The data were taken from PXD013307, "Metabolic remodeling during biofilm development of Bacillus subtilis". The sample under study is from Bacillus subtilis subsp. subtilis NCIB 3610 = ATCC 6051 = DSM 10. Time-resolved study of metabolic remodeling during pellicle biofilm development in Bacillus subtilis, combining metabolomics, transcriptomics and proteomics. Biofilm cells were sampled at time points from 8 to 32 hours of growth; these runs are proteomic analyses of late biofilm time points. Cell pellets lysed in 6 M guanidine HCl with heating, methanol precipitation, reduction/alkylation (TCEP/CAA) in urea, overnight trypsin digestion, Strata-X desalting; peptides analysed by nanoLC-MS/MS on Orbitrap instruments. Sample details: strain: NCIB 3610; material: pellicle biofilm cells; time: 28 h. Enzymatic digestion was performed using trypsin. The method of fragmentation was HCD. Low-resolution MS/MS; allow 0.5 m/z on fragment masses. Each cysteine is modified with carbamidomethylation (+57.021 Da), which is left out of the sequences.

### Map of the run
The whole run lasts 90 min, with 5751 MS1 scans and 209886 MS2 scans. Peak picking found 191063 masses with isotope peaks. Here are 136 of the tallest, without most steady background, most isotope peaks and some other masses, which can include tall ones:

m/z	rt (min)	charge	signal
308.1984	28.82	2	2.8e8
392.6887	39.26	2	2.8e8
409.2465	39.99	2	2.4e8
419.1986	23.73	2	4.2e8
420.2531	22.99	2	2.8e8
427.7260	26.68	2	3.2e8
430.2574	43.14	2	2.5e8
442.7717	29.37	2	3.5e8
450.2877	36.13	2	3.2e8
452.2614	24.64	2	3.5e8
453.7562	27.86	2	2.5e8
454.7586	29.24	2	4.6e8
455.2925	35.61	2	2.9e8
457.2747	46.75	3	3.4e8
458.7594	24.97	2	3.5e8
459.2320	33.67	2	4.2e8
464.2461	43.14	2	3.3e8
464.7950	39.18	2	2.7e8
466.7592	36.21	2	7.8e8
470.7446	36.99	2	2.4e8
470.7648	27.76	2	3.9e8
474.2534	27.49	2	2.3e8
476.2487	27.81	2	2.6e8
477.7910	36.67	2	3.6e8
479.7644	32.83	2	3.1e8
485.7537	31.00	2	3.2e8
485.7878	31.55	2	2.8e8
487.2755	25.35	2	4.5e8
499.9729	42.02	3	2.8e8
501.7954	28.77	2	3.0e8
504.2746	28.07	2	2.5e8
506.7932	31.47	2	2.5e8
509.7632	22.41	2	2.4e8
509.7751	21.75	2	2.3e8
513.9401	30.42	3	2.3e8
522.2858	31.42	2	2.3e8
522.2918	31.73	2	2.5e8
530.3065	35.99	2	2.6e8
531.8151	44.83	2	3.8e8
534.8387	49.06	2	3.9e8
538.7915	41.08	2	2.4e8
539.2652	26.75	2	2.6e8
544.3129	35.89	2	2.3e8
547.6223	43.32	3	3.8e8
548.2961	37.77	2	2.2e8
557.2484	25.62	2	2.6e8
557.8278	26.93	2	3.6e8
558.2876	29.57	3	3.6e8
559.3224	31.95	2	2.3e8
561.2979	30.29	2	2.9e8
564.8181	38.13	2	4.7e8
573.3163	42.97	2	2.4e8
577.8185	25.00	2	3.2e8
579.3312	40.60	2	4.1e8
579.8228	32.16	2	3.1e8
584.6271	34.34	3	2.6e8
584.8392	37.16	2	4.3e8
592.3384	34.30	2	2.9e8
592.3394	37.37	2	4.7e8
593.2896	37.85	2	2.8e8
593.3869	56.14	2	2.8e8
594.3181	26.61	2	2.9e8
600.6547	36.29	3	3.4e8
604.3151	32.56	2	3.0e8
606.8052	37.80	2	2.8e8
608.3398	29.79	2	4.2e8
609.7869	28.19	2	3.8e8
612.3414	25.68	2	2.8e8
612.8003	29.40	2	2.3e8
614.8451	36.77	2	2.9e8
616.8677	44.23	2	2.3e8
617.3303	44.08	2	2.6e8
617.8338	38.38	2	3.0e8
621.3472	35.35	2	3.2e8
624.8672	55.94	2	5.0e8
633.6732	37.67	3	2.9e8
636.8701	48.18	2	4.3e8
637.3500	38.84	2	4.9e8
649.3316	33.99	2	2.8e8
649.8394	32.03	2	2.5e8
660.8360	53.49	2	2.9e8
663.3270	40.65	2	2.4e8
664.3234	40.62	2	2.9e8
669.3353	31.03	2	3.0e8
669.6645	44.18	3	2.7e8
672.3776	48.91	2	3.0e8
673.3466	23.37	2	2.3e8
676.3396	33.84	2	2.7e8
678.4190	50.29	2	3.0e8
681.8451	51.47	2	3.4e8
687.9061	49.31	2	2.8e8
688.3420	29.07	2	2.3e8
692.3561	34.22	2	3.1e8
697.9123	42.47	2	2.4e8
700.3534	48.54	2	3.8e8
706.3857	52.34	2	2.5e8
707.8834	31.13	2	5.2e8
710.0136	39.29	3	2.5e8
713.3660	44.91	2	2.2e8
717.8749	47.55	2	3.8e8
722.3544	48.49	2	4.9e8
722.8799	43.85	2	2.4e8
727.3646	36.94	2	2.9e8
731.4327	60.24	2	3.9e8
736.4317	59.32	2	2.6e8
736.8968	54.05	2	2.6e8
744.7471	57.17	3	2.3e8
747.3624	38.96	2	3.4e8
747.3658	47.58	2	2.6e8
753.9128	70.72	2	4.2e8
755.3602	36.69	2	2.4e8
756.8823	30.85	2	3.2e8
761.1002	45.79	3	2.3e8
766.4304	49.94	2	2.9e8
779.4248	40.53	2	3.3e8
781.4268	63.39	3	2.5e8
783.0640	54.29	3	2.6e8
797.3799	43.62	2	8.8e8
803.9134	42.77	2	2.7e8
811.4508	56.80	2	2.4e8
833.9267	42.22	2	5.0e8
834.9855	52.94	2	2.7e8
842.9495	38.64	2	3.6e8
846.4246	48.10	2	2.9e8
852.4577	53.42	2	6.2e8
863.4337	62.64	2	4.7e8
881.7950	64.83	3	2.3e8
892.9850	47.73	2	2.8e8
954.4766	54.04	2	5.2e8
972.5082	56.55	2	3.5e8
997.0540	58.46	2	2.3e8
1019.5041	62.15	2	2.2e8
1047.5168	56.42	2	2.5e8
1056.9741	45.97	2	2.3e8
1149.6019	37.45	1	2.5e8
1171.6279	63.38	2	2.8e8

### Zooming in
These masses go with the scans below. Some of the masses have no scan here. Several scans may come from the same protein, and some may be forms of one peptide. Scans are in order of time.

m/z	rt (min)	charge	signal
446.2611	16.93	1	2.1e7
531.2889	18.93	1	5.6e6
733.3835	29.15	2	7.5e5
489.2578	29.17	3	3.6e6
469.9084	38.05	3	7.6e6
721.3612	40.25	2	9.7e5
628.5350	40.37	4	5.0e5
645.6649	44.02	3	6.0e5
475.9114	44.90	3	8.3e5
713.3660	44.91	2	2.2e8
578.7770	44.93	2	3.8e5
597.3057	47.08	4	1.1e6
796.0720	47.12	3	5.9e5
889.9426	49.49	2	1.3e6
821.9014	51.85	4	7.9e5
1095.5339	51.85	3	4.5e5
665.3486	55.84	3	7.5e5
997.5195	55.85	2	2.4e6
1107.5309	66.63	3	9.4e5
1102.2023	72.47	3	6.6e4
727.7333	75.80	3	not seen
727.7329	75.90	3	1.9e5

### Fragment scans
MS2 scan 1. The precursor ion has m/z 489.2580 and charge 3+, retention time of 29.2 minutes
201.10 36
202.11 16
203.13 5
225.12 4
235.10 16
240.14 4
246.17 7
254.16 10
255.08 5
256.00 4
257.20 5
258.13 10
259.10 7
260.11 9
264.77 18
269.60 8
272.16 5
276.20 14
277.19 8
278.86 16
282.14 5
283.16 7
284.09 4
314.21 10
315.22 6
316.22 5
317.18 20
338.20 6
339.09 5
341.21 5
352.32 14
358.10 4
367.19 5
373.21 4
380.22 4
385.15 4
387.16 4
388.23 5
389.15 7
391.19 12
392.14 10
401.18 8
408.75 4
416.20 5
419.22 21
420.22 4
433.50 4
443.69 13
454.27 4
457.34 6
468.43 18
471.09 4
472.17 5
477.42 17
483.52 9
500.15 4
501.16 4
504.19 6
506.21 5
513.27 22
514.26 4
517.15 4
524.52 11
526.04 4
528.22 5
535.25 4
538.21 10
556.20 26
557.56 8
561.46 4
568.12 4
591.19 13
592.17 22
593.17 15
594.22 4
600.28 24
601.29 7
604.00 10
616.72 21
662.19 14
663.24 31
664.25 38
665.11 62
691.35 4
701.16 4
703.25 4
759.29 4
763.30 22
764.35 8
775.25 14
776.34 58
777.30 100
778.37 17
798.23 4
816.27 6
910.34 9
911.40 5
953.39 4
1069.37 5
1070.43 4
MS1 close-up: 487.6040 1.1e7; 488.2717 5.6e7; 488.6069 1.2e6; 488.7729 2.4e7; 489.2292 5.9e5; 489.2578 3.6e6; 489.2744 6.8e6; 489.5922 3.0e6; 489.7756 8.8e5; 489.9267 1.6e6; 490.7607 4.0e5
Fragment annotation: b2 (235.10), y2 (260.11), b5++ (278.86), y3 (317.18), b6++ (352.32), a4 (391.19), b4-H2O (401.18), y4 (416.20), b4 (419.22), b4 isotope (420.22), y12+++ (443.69), b8++ (477.42), parent-H2O+++ (483.52), y5 (513.27), y5 isotope (514.26), y9++ (524.52), b5-H2O (538.21), b5 (556.20), y6 (600.28), y6 isotope (601.29), b11++ (604.00), y11++ (616.72), y12++ (665.11), b6 (703.25), y7 (763.30), y7 isotope (764.35), y8 (910.34), y8 isotope (911.40), b8 (953.39)
Leading candidate: HPPSHFYSPVGLK - 99%
Protein: Probable xanthine dehydrogenase subunit A (pucA, O32147)

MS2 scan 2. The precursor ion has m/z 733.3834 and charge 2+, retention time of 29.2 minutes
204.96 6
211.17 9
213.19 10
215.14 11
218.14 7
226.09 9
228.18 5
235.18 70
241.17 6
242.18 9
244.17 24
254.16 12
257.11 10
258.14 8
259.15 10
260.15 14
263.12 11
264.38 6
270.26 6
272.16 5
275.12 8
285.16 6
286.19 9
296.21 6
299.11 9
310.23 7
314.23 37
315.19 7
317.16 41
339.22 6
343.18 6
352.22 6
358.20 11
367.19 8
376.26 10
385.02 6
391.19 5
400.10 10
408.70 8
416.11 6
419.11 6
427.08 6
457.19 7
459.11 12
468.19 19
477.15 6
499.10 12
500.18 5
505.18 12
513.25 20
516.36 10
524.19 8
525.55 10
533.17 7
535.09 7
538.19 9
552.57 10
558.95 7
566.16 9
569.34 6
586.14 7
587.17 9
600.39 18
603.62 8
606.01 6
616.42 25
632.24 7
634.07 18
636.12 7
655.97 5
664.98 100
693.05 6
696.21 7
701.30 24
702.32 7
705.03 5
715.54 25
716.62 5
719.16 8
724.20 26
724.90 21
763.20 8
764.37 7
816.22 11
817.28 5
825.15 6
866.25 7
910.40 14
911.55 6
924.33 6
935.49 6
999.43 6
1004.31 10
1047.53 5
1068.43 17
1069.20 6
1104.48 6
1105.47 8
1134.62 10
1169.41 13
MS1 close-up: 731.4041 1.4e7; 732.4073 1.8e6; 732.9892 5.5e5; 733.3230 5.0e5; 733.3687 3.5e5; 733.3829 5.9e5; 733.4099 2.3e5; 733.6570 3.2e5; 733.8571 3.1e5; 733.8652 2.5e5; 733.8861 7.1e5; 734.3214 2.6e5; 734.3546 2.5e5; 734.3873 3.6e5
The same neutral mass as scan 1, at another charge and at about the same time. Shared peaks include that scan's y2, y3, y5, y6, y8, y9++, y11++ and y12++.
Fragment annotation: b2 (235.18), y2-H2O (242.18), y2 (260.15), y3-H2O (299.11), b3-H2O (314.23), y3 (317.16), a4 (391.19), b4 (419.11), y5 (513.25), y9++ (524.19), b5-H2O (538.19), y6 (600.39), y11++ (616.42), y12++ (664.98), parent-H2O++ (724.20), b7 (866.25), y8 (910.40), y8 isotope (911.55), y9 (1047.53), y10 (1134.62)
Leading candidate: HPPSHFYSPVGLK - 99%
Protein: Probable xanthine dehydrogenase subunit A (pucA, O32147)

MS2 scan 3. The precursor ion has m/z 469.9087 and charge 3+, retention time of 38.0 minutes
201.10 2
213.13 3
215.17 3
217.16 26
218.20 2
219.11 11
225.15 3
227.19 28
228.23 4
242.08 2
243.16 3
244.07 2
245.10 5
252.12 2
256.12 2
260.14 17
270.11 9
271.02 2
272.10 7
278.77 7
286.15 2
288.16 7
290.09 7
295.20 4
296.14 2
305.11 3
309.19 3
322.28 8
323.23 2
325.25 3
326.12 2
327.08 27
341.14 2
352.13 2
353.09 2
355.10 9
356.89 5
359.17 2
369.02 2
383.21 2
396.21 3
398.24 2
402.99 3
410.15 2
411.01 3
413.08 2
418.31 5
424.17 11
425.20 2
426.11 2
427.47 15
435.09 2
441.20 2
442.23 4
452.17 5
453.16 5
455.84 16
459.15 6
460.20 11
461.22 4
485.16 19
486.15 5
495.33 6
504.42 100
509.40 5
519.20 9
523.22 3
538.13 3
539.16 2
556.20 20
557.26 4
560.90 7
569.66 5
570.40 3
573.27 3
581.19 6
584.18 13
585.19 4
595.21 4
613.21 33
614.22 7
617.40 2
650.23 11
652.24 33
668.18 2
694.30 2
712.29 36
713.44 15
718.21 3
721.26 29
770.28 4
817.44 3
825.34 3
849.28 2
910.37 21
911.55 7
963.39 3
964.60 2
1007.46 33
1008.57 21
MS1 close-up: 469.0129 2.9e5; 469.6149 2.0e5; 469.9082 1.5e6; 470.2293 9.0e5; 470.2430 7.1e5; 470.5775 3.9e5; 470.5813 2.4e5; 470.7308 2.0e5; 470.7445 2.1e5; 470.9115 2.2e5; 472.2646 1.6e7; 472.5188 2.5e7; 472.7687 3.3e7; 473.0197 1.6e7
Fragment annotation: b3 (270.11), y2-NH3 (305.11), y2 (322.28), y7++ (427.47), y8++ (455.84), y3 (485.16), y3 isotope (486.15), y9++ (504.42), y4 (584.18), y4 isotope (585.19), y6 (770.28), y8 (910.37), y8 isotope (911.55), y9 (1007.46), y9 isotope (1008.57)
Leading candidate: GVIMPGT[Dehydrated]GEVYFR - 80%
Protein: Oligopeptide-binding protein OppA (oppA, P24141), if the peptide is right

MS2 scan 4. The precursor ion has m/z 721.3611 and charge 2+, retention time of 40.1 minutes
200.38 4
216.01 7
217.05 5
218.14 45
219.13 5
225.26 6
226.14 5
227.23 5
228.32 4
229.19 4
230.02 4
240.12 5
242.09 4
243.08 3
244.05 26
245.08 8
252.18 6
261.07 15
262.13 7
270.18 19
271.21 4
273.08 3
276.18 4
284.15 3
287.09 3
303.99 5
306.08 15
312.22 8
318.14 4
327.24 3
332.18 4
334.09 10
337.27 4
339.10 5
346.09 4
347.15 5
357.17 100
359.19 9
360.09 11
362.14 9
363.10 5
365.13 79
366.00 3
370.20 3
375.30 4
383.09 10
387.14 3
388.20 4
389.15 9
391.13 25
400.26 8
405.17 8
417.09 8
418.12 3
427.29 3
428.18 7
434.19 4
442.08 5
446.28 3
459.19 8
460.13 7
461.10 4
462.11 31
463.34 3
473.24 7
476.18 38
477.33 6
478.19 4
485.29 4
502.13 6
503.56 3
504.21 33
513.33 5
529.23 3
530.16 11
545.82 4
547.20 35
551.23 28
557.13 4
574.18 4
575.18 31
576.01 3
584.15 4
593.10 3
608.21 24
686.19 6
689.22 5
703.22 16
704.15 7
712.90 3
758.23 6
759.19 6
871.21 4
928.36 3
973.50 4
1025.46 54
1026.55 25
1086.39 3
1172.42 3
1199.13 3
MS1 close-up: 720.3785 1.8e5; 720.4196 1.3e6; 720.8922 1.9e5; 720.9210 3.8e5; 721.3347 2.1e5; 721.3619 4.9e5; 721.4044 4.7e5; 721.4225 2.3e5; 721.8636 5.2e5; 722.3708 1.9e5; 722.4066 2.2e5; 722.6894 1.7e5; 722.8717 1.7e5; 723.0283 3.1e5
Fragment annotation: a3 (242.09), b3-H2O (252.18), b3 (270.18), a4 (389.15), b4 (417.09), b4 isotope (418.12), y3 (485.29), y8 (928.36), y9 (1025.46), y9 isotope (1026.55)
Leading candidate: GVIM[Oxidation]PGTGEVYFR - 90%
Protein: Oligopeptide-binding protein OppA (oppA, P24141)

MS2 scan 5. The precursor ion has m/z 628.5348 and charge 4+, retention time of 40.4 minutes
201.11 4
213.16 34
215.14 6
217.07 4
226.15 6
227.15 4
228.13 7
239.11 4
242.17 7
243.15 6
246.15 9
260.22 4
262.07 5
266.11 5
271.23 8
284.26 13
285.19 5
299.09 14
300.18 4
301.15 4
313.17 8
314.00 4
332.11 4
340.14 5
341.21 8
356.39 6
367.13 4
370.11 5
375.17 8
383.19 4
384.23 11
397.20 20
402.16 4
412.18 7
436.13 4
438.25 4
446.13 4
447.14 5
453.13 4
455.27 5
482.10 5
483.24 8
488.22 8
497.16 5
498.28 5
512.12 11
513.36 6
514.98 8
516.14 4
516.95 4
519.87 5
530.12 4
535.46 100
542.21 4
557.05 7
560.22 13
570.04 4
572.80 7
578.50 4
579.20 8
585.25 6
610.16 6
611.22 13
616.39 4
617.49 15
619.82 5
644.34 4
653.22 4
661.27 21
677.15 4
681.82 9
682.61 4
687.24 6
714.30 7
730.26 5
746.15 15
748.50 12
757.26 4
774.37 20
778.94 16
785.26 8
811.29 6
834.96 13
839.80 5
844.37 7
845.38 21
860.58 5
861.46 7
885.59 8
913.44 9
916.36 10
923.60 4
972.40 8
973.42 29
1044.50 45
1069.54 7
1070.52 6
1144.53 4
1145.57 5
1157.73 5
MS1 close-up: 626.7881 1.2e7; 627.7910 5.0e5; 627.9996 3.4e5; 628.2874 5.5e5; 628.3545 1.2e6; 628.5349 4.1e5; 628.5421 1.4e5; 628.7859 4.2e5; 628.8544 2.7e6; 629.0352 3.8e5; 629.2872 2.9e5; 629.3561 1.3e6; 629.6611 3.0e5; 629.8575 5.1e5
Fragment annotation: b2 (217.07), b3 (332.11), y3 (375.17), b4 (447.14), y4 (512.12), y15-H2O+++ (535.46), b5-H2O (542.21), b5 (560.22), y5 (611.22), y12++ (681.82), y14++ (746.15), y6 (748.50), y7 (861.46), y10 (1145.57)
Leading candidate: SEDDLSWGMGAGCNGIIHVHAER - 90%
Protein: Probable xanthine dehydrogenase subunit A (pucA, O32147)

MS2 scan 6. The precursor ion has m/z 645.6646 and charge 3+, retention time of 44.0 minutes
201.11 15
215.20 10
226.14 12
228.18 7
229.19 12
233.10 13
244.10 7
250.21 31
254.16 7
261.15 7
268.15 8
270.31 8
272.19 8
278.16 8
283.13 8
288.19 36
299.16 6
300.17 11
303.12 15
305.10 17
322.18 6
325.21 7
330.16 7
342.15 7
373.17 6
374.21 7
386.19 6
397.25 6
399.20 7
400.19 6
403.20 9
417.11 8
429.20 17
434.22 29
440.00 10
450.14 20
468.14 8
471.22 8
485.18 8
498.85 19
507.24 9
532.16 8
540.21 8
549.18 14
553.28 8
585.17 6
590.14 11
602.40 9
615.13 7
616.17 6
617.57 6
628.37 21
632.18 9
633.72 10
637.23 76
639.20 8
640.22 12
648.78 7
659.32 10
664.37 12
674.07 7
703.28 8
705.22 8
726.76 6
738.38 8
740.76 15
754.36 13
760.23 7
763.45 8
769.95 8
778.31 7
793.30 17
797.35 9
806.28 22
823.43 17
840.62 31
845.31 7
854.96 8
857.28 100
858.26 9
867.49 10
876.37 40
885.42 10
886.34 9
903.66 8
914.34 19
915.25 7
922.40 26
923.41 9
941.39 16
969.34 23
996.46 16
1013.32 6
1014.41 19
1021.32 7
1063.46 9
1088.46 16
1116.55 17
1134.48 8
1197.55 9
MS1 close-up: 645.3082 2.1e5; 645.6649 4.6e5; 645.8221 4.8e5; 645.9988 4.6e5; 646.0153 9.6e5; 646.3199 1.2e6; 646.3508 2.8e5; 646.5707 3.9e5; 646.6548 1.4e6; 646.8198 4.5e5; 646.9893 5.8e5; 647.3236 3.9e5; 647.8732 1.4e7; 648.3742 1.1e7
Fragment annotation: b2 (270.31), a3 (299.16), y2 (303.12), y6++ (397.25), y3 (450.14), b10++ (507.24), y4 (549.18), b5 (553.28), y5 (664.37), b8 (754.36), y6 (793.30), b9 (914.34), b9 isotope (915.25), y7 (922.40), y7 isotope (923.41), y8 (1021.32)
Leading candidate: RIGLLSGGCVEEDVFQR - 99%
Protein: Probable xanthine dehydrogenase subunit A (pucA, O32147)

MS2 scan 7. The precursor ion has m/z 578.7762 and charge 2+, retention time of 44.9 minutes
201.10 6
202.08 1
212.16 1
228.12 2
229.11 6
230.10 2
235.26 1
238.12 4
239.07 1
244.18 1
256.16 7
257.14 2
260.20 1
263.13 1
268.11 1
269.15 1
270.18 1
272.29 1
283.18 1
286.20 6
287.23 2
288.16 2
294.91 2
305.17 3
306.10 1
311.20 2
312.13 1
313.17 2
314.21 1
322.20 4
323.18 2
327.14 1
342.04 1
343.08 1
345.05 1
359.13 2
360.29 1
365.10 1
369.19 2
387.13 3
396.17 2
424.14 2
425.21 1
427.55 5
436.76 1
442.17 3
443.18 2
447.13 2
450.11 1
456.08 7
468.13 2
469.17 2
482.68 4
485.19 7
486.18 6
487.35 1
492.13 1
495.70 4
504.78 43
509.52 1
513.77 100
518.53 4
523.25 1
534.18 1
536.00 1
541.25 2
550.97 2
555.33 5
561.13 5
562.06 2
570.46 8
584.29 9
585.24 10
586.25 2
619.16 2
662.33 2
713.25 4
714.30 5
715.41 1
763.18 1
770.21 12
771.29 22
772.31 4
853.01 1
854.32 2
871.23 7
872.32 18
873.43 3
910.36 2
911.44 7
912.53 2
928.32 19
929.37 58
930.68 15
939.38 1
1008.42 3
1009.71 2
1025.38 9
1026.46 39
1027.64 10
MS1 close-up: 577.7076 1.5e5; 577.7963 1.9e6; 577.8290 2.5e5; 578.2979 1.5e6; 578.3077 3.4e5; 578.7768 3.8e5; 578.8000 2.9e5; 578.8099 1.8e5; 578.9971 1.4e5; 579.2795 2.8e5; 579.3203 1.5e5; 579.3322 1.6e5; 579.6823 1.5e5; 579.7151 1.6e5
Compared with scan 4, this peptide measures about 285.17 Da lighter. Recurring here: that scan's y3, y8 and y9.
Fragment annotation: a2 (201.10), b2 (229.11), b3 (286.20), y2-NH3 (305.17), y2 (322.20), b4-H2O (369.19), b4 (387.13), y3-NH3 (468.13), y3 (485.19), y4 (584.29), y5 (713.25), y6 (770.21), y7 (871.23), y8-H2O (910.36), y8-NH3 (911.44), y8-NH3 isotope (912.53), y8 (928.32), y9-NH3 (1008.42), y9 (1025.38)
Leading candidate: MPGTGEVYFR - 99%
Protein: Oligopeptide-binding protein OppA (oppA, P24141)

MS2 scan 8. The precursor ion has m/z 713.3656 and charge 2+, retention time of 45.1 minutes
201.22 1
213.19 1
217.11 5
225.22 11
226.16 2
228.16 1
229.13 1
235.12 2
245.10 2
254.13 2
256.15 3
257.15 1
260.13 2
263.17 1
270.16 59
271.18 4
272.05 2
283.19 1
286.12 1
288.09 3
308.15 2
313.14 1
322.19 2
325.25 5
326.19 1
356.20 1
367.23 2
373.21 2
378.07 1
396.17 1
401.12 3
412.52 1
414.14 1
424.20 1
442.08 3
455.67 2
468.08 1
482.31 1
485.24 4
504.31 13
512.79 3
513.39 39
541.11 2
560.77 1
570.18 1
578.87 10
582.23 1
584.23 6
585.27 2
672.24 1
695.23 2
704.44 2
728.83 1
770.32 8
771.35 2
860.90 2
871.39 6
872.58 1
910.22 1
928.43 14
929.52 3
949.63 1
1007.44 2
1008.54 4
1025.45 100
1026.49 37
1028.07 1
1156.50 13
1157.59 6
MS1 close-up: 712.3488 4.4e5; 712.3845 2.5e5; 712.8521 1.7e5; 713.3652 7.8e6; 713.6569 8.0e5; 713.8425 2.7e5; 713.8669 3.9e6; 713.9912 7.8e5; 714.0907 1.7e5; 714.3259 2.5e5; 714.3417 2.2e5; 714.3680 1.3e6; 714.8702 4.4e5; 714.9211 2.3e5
Compared with scan 4, the neutral mass is about 15.99 Da lighter. The peaks in common include that scan's b3, y3, y8 and y9. Moved by the same mass: scan 4's b4 to 401.12.
Fragment annotation: b3 (270.16), y2 (322.19), b4 (401.12), y3 (485.24), y9-H2O++ (504.31), y9++ (513.39), y10++ (578.87), y4 (584.23), y4 isotope (585.27), parent-H2O++ (704.44), y6 (770.32), y6 isotope (771.35), y7 (871.39), y7 isotope (872.58), y8 (928.43), y8 isotope (929.52), y9-H2O (1007.44), y9-NH3 (1008.54), y9 (1025.45), y9 isotope (1026.49), y10 (1156.50), y10 isotope (1157.59)
Leading candidate: GVIMPGTGEVYFR - 99%
Protein: Oligopeptide-binding protein OppA (oppA, P24141)

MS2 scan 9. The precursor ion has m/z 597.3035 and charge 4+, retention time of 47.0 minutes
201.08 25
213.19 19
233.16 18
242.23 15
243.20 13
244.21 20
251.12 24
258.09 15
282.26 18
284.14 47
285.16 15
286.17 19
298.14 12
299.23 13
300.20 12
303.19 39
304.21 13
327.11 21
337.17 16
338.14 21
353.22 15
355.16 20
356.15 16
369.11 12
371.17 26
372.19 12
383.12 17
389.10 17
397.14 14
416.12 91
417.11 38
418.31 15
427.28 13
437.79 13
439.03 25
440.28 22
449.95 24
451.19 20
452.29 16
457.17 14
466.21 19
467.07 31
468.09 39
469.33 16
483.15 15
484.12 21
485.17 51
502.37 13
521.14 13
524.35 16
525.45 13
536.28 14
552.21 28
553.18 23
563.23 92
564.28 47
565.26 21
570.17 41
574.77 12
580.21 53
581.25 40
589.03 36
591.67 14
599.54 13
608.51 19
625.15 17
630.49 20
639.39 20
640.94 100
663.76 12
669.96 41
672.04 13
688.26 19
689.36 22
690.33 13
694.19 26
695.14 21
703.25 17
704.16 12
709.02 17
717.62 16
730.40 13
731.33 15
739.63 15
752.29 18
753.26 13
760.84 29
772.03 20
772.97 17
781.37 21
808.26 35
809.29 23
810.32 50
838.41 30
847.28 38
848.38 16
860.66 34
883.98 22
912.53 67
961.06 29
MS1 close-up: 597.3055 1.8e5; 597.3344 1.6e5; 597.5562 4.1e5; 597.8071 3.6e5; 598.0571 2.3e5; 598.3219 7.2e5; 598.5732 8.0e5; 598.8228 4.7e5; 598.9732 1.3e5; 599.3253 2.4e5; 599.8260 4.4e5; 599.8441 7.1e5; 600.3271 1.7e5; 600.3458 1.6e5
Fragment annotation: b2 (201.08), y2 (303.19), b4 (389.10), y3 (416.12), b5-H2O (484.12), y4 (563.23), y5 (694.19), b7 (752.29), y6 (808.26), y6 isotope (809.29), b15++ (847.28), b16++ (912.53)
Leading candidate: TVSTLHLPHFDQTTNMFIQR - 99%
Protein: Probable xanthine dehydrogenase subunit A (pucA, O32147)

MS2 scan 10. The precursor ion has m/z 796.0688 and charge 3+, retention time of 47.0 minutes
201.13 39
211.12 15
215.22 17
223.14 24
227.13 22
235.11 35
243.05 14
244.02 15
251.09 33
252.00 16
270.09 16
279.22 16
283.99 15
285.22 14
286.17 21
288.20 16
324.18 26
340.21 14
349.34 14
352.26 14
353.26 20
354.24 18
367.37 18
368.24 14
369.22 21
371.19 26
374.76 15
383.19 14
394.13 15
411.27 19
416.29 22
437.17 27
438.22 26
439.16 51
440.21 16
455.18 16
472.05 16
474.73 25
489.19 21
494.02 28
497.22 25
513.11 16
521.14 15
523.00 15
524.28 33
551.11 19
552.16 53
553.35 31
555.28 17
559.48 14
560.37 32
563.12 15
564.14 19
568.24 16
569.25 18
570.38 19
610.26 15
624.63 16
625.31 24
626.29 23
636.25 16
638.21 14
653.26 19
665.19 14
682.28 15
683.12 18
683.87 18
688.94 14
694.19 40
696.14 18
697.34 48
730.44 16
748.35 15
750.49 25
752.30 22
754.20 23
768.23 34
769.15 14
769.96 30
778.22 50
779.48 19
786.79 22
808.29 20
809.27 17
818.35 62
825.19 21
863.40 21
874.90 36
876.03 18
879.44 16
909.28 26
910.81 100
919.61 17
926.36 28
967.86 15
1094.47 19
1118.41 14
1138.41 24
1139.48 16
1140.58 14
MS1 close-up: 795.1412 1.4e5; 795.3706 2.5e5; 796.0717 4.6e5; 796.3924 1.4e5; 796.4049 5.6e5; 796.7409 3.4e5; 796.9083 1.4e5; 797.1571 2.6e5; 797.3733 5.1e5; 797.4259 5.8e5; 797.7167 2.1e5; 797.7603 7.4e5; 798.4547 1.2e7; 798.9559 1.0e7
Same neutral mass as scan 9, in a different charge state and at about the same time. The peaks in common include scan 9's b2, b7, y4, y5 and y6.
Fragment annotation: b2 (201.13), y4 (563.12), b11++ (624.63), b12++ (688.94), y5 (694.19), b7 (752.30), y6 (808.29), y13++ (818.35), y14++ (874.90), y7 (909.28), y9 (1138.41), y9 isotope (1139.48)
Leading candidate: TVSTLHLPHFDQTTNMFIQR - 99%
Protein: Probable xanthine dehydrogenase subunit A (pucA, O32147)

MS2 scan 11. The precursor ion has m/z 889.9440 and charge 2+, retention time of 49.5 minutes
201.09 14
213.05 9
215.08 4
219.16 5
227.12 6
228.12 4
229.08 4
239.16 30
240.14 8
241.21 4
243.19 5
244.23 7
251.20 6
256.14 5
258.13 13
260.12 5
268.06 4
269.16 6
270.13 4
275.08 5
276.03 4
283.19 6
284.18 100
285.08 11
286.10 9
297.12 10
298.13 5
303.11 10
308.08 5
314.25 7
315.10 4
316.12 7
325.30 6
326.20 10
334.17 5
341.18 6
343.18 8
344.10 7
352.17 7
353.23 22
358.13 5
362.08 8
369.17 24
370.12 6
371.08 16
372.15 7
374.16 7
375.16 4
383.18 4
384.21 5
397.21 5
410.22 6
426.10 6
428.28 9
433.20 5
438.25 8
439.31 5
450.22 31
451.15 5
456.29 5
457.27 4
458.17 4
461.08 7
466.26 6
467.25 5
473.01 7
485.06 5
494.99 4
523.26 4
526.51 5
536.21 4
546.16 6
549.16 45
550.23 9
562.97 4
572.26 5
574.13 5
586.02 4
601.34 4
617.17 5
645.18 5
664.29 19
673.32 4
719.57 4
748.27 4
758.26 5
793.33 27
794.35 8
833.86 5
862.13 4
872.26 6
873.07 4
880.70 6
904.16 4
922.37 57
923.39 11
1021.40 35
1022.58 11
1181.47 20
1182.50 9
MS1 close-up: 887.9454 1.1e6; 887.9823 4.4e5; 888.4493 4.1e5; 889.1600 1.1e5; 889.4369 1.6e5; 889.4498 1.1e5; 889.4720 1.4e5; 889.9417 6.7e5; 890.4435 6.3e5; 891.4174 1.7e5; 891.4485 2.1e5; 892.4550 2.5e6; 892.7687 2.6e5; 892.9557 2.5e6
Against scan 6, the neutral mass is about 156.10 Da lighter. Shared peaks include scan 6's y2, y3, y4, y5, y6, y7 and y8. Moved by the same mass: that scan's b5 to 397.21 (b4 here), b9 to 758.26 (b8 here).
Fragment annotation: a3 (256.14), b3 (284.18), y2 (303.11), a4 (369.17), b4 (397.21), y3-NH3 (433.20), y3 (450.22), y3 isotope (451.15), a5 (456.29), b5-H2O (466.26), b6-H2O (523.26), y4 (549.16), y4 isotope (550.23), y5 (664.29), b8 (758.26), y6 (793.33), y6 isotope (794.35), y7 (922.37), y7 isotope (923.39), y8 (1021.40), y8 isotope (1022.58), y9 (1181.47), y9 isotope (1182.50)
Leading candidate: IGLLSGGCVEEDVFQR - 99%
Protein: Probable xanthine dehydrogenase subunit A (pucA, O32147)

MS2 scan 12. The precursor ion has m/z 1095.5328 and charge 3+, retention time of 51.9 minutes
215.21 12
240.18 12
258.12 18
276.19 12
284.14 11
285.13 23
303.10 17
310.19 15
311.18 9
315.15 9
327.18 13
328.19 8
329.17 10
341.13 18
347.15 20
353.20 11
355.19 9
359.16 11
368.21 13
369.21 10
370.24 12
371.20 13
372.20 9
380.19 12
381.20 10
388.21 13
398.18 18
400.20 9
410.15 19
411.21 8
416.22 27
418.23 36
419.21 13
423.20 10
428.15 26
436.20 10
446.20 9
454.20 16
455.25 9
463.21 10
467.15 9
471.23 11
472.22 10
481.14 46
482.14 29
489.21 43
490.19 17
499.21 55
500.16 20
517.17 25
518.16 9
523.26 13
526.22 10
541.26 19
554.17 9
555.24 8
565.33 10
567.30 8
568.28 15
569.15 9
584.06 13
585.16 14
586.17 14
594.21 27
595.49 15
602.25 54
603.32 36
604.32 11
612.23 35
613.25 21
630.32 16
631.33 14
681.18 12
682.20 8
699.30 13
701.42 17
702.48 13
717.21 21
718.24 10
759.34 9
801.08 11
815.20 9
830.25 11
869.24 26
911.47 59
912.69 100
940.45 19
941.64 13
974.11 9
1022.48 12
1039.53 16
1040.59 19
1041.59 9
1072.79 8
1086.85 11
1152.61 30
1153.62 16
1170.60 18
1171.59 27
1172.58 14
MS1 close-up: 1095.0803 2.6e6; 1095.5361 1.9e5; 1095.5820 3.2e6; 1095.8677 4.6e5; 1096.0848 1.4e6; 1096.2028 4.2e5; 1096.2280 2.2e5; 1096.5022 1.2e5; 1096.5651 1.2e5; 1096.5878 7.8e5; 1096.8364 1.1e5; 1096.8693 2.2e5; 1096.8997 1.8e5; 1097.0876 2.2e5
Fragment annotation: y2-H2O (285.13), y2 (303.10), b6++ (359.16), y3-H2O (398.18), y3 (416.22), b8++ (489.21), b5 (554.17), b6-H2O (699.30), b6 (717.21), b6 isotope (718.24), b7 (830.25), y23+++ (911.47), y8 (940.45), y8 isotope (941.64), b17++ or y17-H2O++ (974.11), y10 (1152.61), y10 isotope (1153.62)
Leading candidate: IESSHYLFLTENGHFGNWPDAPLQDIQR - 90%
Protein: Probable xanthine dehydrogenase subunit A (pucA, O32147)

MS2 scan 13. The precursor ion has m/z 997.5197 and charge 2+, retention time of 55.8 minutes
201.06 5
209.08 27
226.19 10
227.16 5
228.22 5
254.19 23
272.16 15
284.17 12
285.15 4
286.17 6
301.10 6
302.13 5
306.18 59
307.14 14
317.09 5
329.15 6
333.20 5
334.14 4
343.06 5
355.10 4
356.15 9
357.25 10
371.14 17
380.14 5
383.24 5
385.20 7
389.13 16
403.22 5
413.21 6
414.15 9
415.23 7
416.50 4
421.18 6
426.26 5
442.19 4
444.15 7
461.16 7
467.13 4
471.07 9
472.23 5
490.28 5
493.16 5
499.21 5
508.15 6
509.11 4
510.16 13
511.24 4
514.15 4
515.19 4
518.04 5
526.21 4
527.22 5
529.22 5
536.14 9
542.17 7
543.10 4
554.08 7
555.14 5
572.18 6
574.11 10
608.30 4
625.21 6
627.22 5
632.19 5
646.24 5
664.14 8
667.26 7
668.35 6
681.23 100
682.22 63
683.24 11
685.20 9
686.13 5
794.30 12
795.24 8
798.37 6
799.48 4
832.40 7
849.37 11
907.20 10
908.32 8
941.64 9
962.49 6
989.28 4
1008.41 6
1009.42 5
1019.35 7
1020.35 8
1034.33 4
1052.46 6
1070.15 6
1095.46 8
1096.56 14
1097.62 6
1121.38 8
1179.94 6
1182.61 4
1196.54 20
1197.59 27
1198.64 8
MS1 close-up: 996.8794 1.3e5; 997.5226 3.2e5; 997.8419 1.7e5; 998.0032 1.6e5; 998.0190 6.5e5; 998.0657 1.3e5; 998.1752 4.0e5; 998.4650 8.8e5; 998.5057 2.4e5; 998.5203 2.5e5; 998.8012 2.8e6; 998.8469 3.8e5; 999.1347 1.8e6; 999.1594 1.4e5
Fragment annotation: b2 (201.06), b3-H2O (254.19), b3 (272.16), y2 (306.18), a4 (357.25), b4 (385.20), y3-H2O (403.22), a5 (414.15), y3 (421.18), b5 (442.19), a6 (529.22), y5-NH3 (664.14), b7-H2O (667.26), y5 (681.23), b7 (685.20), y6 (794.30), b8 (798.37), y8 (1008.41), y9 (1095.46), b12-H2O (1182.61), y10 (1196.54)
Leading candidate: ISALGDQLTSTLIPYDMR - 99%
Protein: Probable xanthine dehydrogenase subunit A (pucA, O32147)

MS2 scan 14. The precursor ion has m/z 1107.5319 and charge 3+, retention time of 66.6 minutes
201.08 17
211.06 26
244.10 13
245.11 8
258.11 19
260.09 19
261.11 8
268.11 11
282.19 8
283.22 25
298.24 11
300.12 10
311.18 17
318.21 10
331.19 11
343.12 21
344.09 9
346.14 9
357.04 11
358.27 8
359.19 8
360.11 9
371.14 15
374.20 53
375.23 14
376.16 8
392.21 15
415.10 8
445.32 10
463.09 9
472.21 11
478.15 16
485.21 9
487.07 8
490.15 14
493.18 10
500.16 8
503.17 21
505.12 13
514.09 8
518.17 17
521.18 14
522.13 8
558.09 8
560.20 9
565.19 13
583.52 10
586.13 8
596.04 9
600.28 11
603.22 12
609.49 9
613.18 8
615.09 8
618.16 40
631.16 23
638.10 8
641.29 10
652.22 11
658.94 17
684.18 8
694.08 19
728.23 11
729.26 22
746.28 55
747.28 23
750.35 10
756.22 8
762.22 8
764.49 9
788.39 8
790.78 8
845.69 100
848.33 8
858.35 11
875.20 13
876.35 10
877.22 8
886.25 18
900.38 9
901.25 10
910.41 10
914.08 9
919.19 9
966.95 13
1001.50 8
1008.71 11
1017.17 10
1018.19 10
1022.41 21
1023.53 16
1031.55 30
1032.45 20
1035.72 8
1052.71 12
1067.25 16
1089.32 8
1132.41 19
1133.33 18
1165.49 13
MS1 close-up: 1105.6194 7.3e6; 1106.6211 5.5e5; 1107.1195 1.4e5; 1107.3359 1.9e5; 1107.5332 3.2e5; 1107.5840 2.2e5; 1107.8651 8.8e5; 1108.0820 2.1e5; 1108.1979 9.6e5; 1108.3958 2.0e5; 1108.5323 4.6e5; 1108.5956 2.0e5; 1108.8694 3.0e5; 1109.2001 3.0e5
Fragment annotation: b2 (201.08), b3 (258.11), y2 (260.09), b4 (371.14), y3 (374.20), y3 isotope (375.23), y4-H2O (485.21), b5-H2O (500.16), y4 (503.17), b5 (518.17), b6-H2O (613.18), y5 (618.16), b6 (631.16), y6-H2O or b7-H2O (728.23), y6 or b7 (746.28), b14++ (750.35), y7 (845.69), b8 (875.20), b9 (1022.41), b9 isotope (1023.53), y8 (1031.55), y8 isotope (1032.45), y9 (1132.41)
Leading candidate: AEGIFIDEM[Oxidation]PVAPIYFYTDTWVQDENLK - 99%
Protein: Oligopeptide-binding protein OppA (oppA, P24141)

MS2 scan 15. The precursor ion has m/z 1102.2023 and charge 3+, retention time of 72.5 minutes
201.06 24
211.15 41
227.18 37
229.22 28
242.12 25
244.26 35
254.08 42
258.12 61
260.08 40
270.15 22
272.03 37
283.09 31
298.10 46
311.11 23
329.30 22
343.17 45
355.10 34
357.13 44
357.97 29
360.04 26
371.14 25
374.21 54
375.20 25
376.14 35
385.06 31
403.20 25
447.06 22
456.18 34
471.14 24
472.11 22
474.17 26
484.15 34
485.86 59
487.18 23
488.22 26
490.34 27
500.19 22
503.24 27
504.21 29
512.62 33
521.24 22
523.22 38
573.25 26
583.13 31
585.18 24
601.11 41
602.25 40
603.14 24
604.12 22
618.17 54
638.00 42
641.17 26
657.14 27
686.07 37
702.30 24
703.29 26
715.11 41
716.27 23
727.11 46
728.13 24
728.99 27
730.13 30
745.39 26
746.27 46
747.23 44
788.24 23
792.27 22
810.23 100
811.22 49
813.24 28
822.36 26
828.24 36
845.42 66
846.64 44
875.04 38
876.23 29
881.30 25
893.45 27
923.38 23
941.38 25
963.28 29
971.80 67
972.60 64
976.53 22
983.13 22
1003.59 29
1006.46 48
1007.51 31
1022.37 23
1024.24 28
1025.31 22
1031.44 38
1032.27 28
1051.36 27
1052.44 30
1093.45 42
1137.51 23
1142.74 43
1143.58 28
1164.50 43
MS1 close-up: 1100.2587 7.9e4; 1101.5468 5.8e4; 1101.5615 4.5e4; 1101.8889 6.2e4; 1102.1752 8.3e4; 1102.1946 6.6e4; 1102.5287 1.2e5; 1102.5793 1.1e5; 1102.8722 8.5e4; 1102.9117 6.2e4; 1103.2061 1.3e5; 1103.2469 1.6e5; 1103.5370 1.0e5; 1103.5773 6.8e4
Compared with scan 14, the neutral mass is about 15.99 Da lighter. The peaks in common include scan 14's b3, b4, y2, y3, y4, y5, y7 and y8. Shifted by that mass: that scan's b9 to 1006.46.
Fragment annotation: b2 (201.06), y2-H2O (242.12), b3 (258.12), y2 (260.08), b4 (371.14), y3 (374.21), b5-H2O (500.19), y4 (503.24), y5 (618.17), y6 or b7 (746.27), y7 (845.42), b9 (1006.46), b9 isotope (1007.51), y8 (1031.44), y8 isotope (1032.27), y17++ (1052.44), b20++ (1137.51)
Leading candidate: AEGIFIDEMPVAPIYFYTDTWVQDENLK - 90%
Protein: Oligopeptide-binding protein OppA (oppA, P24141)

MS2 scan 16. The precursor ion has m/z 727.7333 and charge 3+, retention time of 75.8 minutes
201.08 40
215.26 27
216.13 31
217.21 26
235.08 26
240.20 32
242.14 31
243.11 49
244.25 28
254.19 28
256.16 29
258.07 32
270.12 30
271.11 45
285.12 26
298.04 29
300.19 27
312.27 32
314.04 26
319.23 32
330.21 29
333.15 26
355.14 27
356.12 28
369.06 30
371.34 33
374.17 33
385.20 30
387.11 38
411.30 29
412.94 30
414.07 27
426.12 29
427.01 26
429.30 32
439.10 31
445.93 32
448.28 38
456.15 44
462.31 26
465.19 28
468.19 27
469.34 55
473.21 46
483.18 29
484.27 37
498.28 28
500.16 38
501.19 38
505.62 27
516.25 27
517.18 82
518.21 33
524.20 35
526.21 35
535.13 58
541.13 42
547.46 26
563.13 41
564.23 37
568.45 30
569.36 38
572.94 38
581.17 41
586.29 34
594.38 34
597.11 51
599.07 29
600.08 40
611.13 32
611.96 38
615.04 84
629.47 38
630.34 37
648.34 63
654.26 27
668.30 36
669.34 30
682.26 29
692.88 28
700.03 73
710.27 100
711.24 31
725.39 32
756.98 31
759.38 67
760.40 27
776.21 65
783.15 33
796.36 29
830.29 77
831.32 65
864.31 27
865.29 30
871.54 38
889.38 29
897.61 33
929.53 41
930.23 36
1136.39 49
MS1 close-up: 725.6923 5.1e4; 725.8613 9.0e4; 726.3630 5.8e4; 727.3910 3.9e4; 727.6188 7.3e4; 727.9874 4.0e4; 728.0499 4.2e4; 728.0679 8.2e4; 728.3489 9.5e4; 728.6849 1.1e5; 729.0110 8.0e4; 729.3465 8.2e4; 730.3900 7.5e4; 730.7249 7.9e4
Fragment annotation: b3 (242.14), y8++ (465.19), b10++ (484.27), y4 (517.18), y4 isotope (518.21), b12-H2O++ (568.45), b7 (654.26), y13++ (700.03), y6 (759.38), y6 isotope (760.40), b16++ (776.21), b8 (783.15), y7 (830.29), b18++ (889.38), y8 (929.53)
Leading candidate: IGAEGPEEIAVSVVAEIIQTR - 90%
Protein: Probable xanthine dehydrogenase subunit A (pucA, O32147)

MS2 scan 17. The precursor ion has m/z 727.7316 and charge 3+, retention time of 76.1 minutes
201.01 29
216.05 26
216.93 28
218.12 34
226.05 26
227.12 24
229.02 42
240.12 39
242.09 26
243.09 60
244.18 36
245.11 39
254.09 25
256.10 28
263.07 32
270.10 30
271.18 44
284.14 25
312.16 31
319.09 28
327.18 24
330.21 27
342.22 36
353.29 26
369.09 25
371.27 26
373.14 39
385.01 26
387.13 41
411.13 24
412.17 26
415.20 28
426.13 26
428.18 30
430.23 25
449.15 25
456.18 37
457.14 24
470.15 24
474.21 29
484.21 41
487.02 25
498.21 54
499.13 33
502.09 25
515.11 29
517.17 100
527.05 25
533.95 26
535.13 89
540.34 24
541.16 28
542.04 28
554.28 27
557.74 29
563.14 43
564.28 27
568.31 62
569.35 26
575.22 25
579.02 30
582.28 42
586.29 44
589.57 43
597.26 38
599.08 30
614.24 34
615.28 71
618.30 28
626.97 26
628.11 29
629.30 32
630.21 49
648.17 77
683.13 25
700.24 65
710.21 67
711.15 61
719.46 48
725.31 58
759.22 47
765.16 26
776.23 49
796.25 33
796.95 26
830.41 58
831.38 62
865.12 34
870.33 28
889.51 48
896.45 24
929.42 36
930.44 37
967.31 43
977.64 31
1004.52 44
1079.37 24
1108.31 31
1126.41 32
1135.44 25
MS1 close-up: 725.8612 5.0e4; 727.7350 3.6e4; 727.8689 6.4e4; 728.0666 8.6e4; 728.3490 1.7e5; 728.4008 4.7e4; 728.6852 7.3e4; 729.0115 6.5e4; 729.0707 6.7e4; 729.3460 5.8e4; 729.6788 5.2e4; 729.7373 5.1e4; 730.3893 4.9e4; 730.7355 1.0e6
Same precursor as scan 16 and at about the same time. Shared peaks include that scan's b10++, b16++, b18++, y4, y6, y7, y8 and y13++.
Fragment annotation: b3 (242.09), b5 (428.18), b10++ (484.21), y4 (517.17), b11++ (533.95), b13++ (626.97), y5 (630.21), y13++ (700.24), y6 (759.22), b8-H2O (765.16), b16++ (776.23), y7 (830.41), b18++ (889.51), y8 (929.42), b10 (967.31), b12-H2O (1135.44)
Leading candidate: IGAEGPEEIAVSVVAEIIQTR - 99%
Protein: Probable xanthine dehydrogenase subunit A (pucA, O32147)

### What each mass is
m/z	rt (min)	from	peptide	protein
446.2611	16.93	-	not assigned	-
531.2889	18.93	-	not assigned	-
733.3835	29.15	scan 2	HPPSHFYSPVGLK	pucA
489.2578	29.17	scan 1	HPPSHFYSPVGLK	pucA
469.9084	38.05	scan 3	GVIMPGT[Dehydrated]GEVYFR (uncertain)	oppA, if the peptide is right
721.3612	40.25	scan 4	GVIM[Oxidation]PGTGEVYFR	oppA
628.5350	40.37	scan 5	SEDDLSWGMGAGCNGIIHVHAER	pucA
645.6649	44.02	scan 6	RIGLLSGGCVEEDVFQR	pucA
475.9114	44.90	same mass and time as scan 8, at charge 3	GVIMPGTGEVYFR	oppA
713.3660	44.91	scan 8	GVIMPGTGEVYFR	oppA
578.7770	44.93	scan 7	MPGTGEVYFR	oppA
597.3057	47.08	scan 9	TVSTLHLPHFDQTTNMFIQR	pucA
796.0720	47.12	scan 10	TVSTLHLPHFDQTTNMFIQR	pucA
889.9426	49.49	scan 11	IGLLSGGCVEEDVFQR	pucA
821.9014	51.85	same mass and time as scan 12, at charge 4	IESSHYLFLTENGHFGNWPDAPLQDIQR	pucA
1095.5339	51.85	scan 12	IESSHYLFLTENGHFGNWPDAPLQDIQR	pucA
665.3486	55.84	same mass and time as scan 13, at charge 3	ISALGDQLTSTLIPYDMR	pucA
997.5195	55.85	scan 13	ISALGDQLTSTLIPYDMR	pucA
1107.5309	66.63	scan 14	AEGIFIDEM[Oxidation]PVAPIYFYTDTWVQDENLK	oppA
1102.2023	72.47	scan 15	AEGIFIDEMPVAPIYFYTDTWVQDENLK	oppA
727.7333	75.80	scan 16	IGAEGPEEIAVSVVAEIIQTR	pucA
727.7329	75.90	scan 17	IGAEGPEEIAVSVVAEIIQTR	pucA

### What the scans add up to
- Scans 1, 2, 5, 6, 9, 10, 11, 12, 13, 16 and 17: 8 peptides of Probable xanthine dehydrogenase subunit A (pucA, O32147). These scans cover residues 46-103, 131-178 and 291-324 of its 330 residues.
- Scans 4, 7, 8, 14 and 15: 3 peptides of Oligopeptide-binding protein OppA (oppA, P24141). These scans cover residues 500-540 of its 545 residues. Scan 3 may belong here too.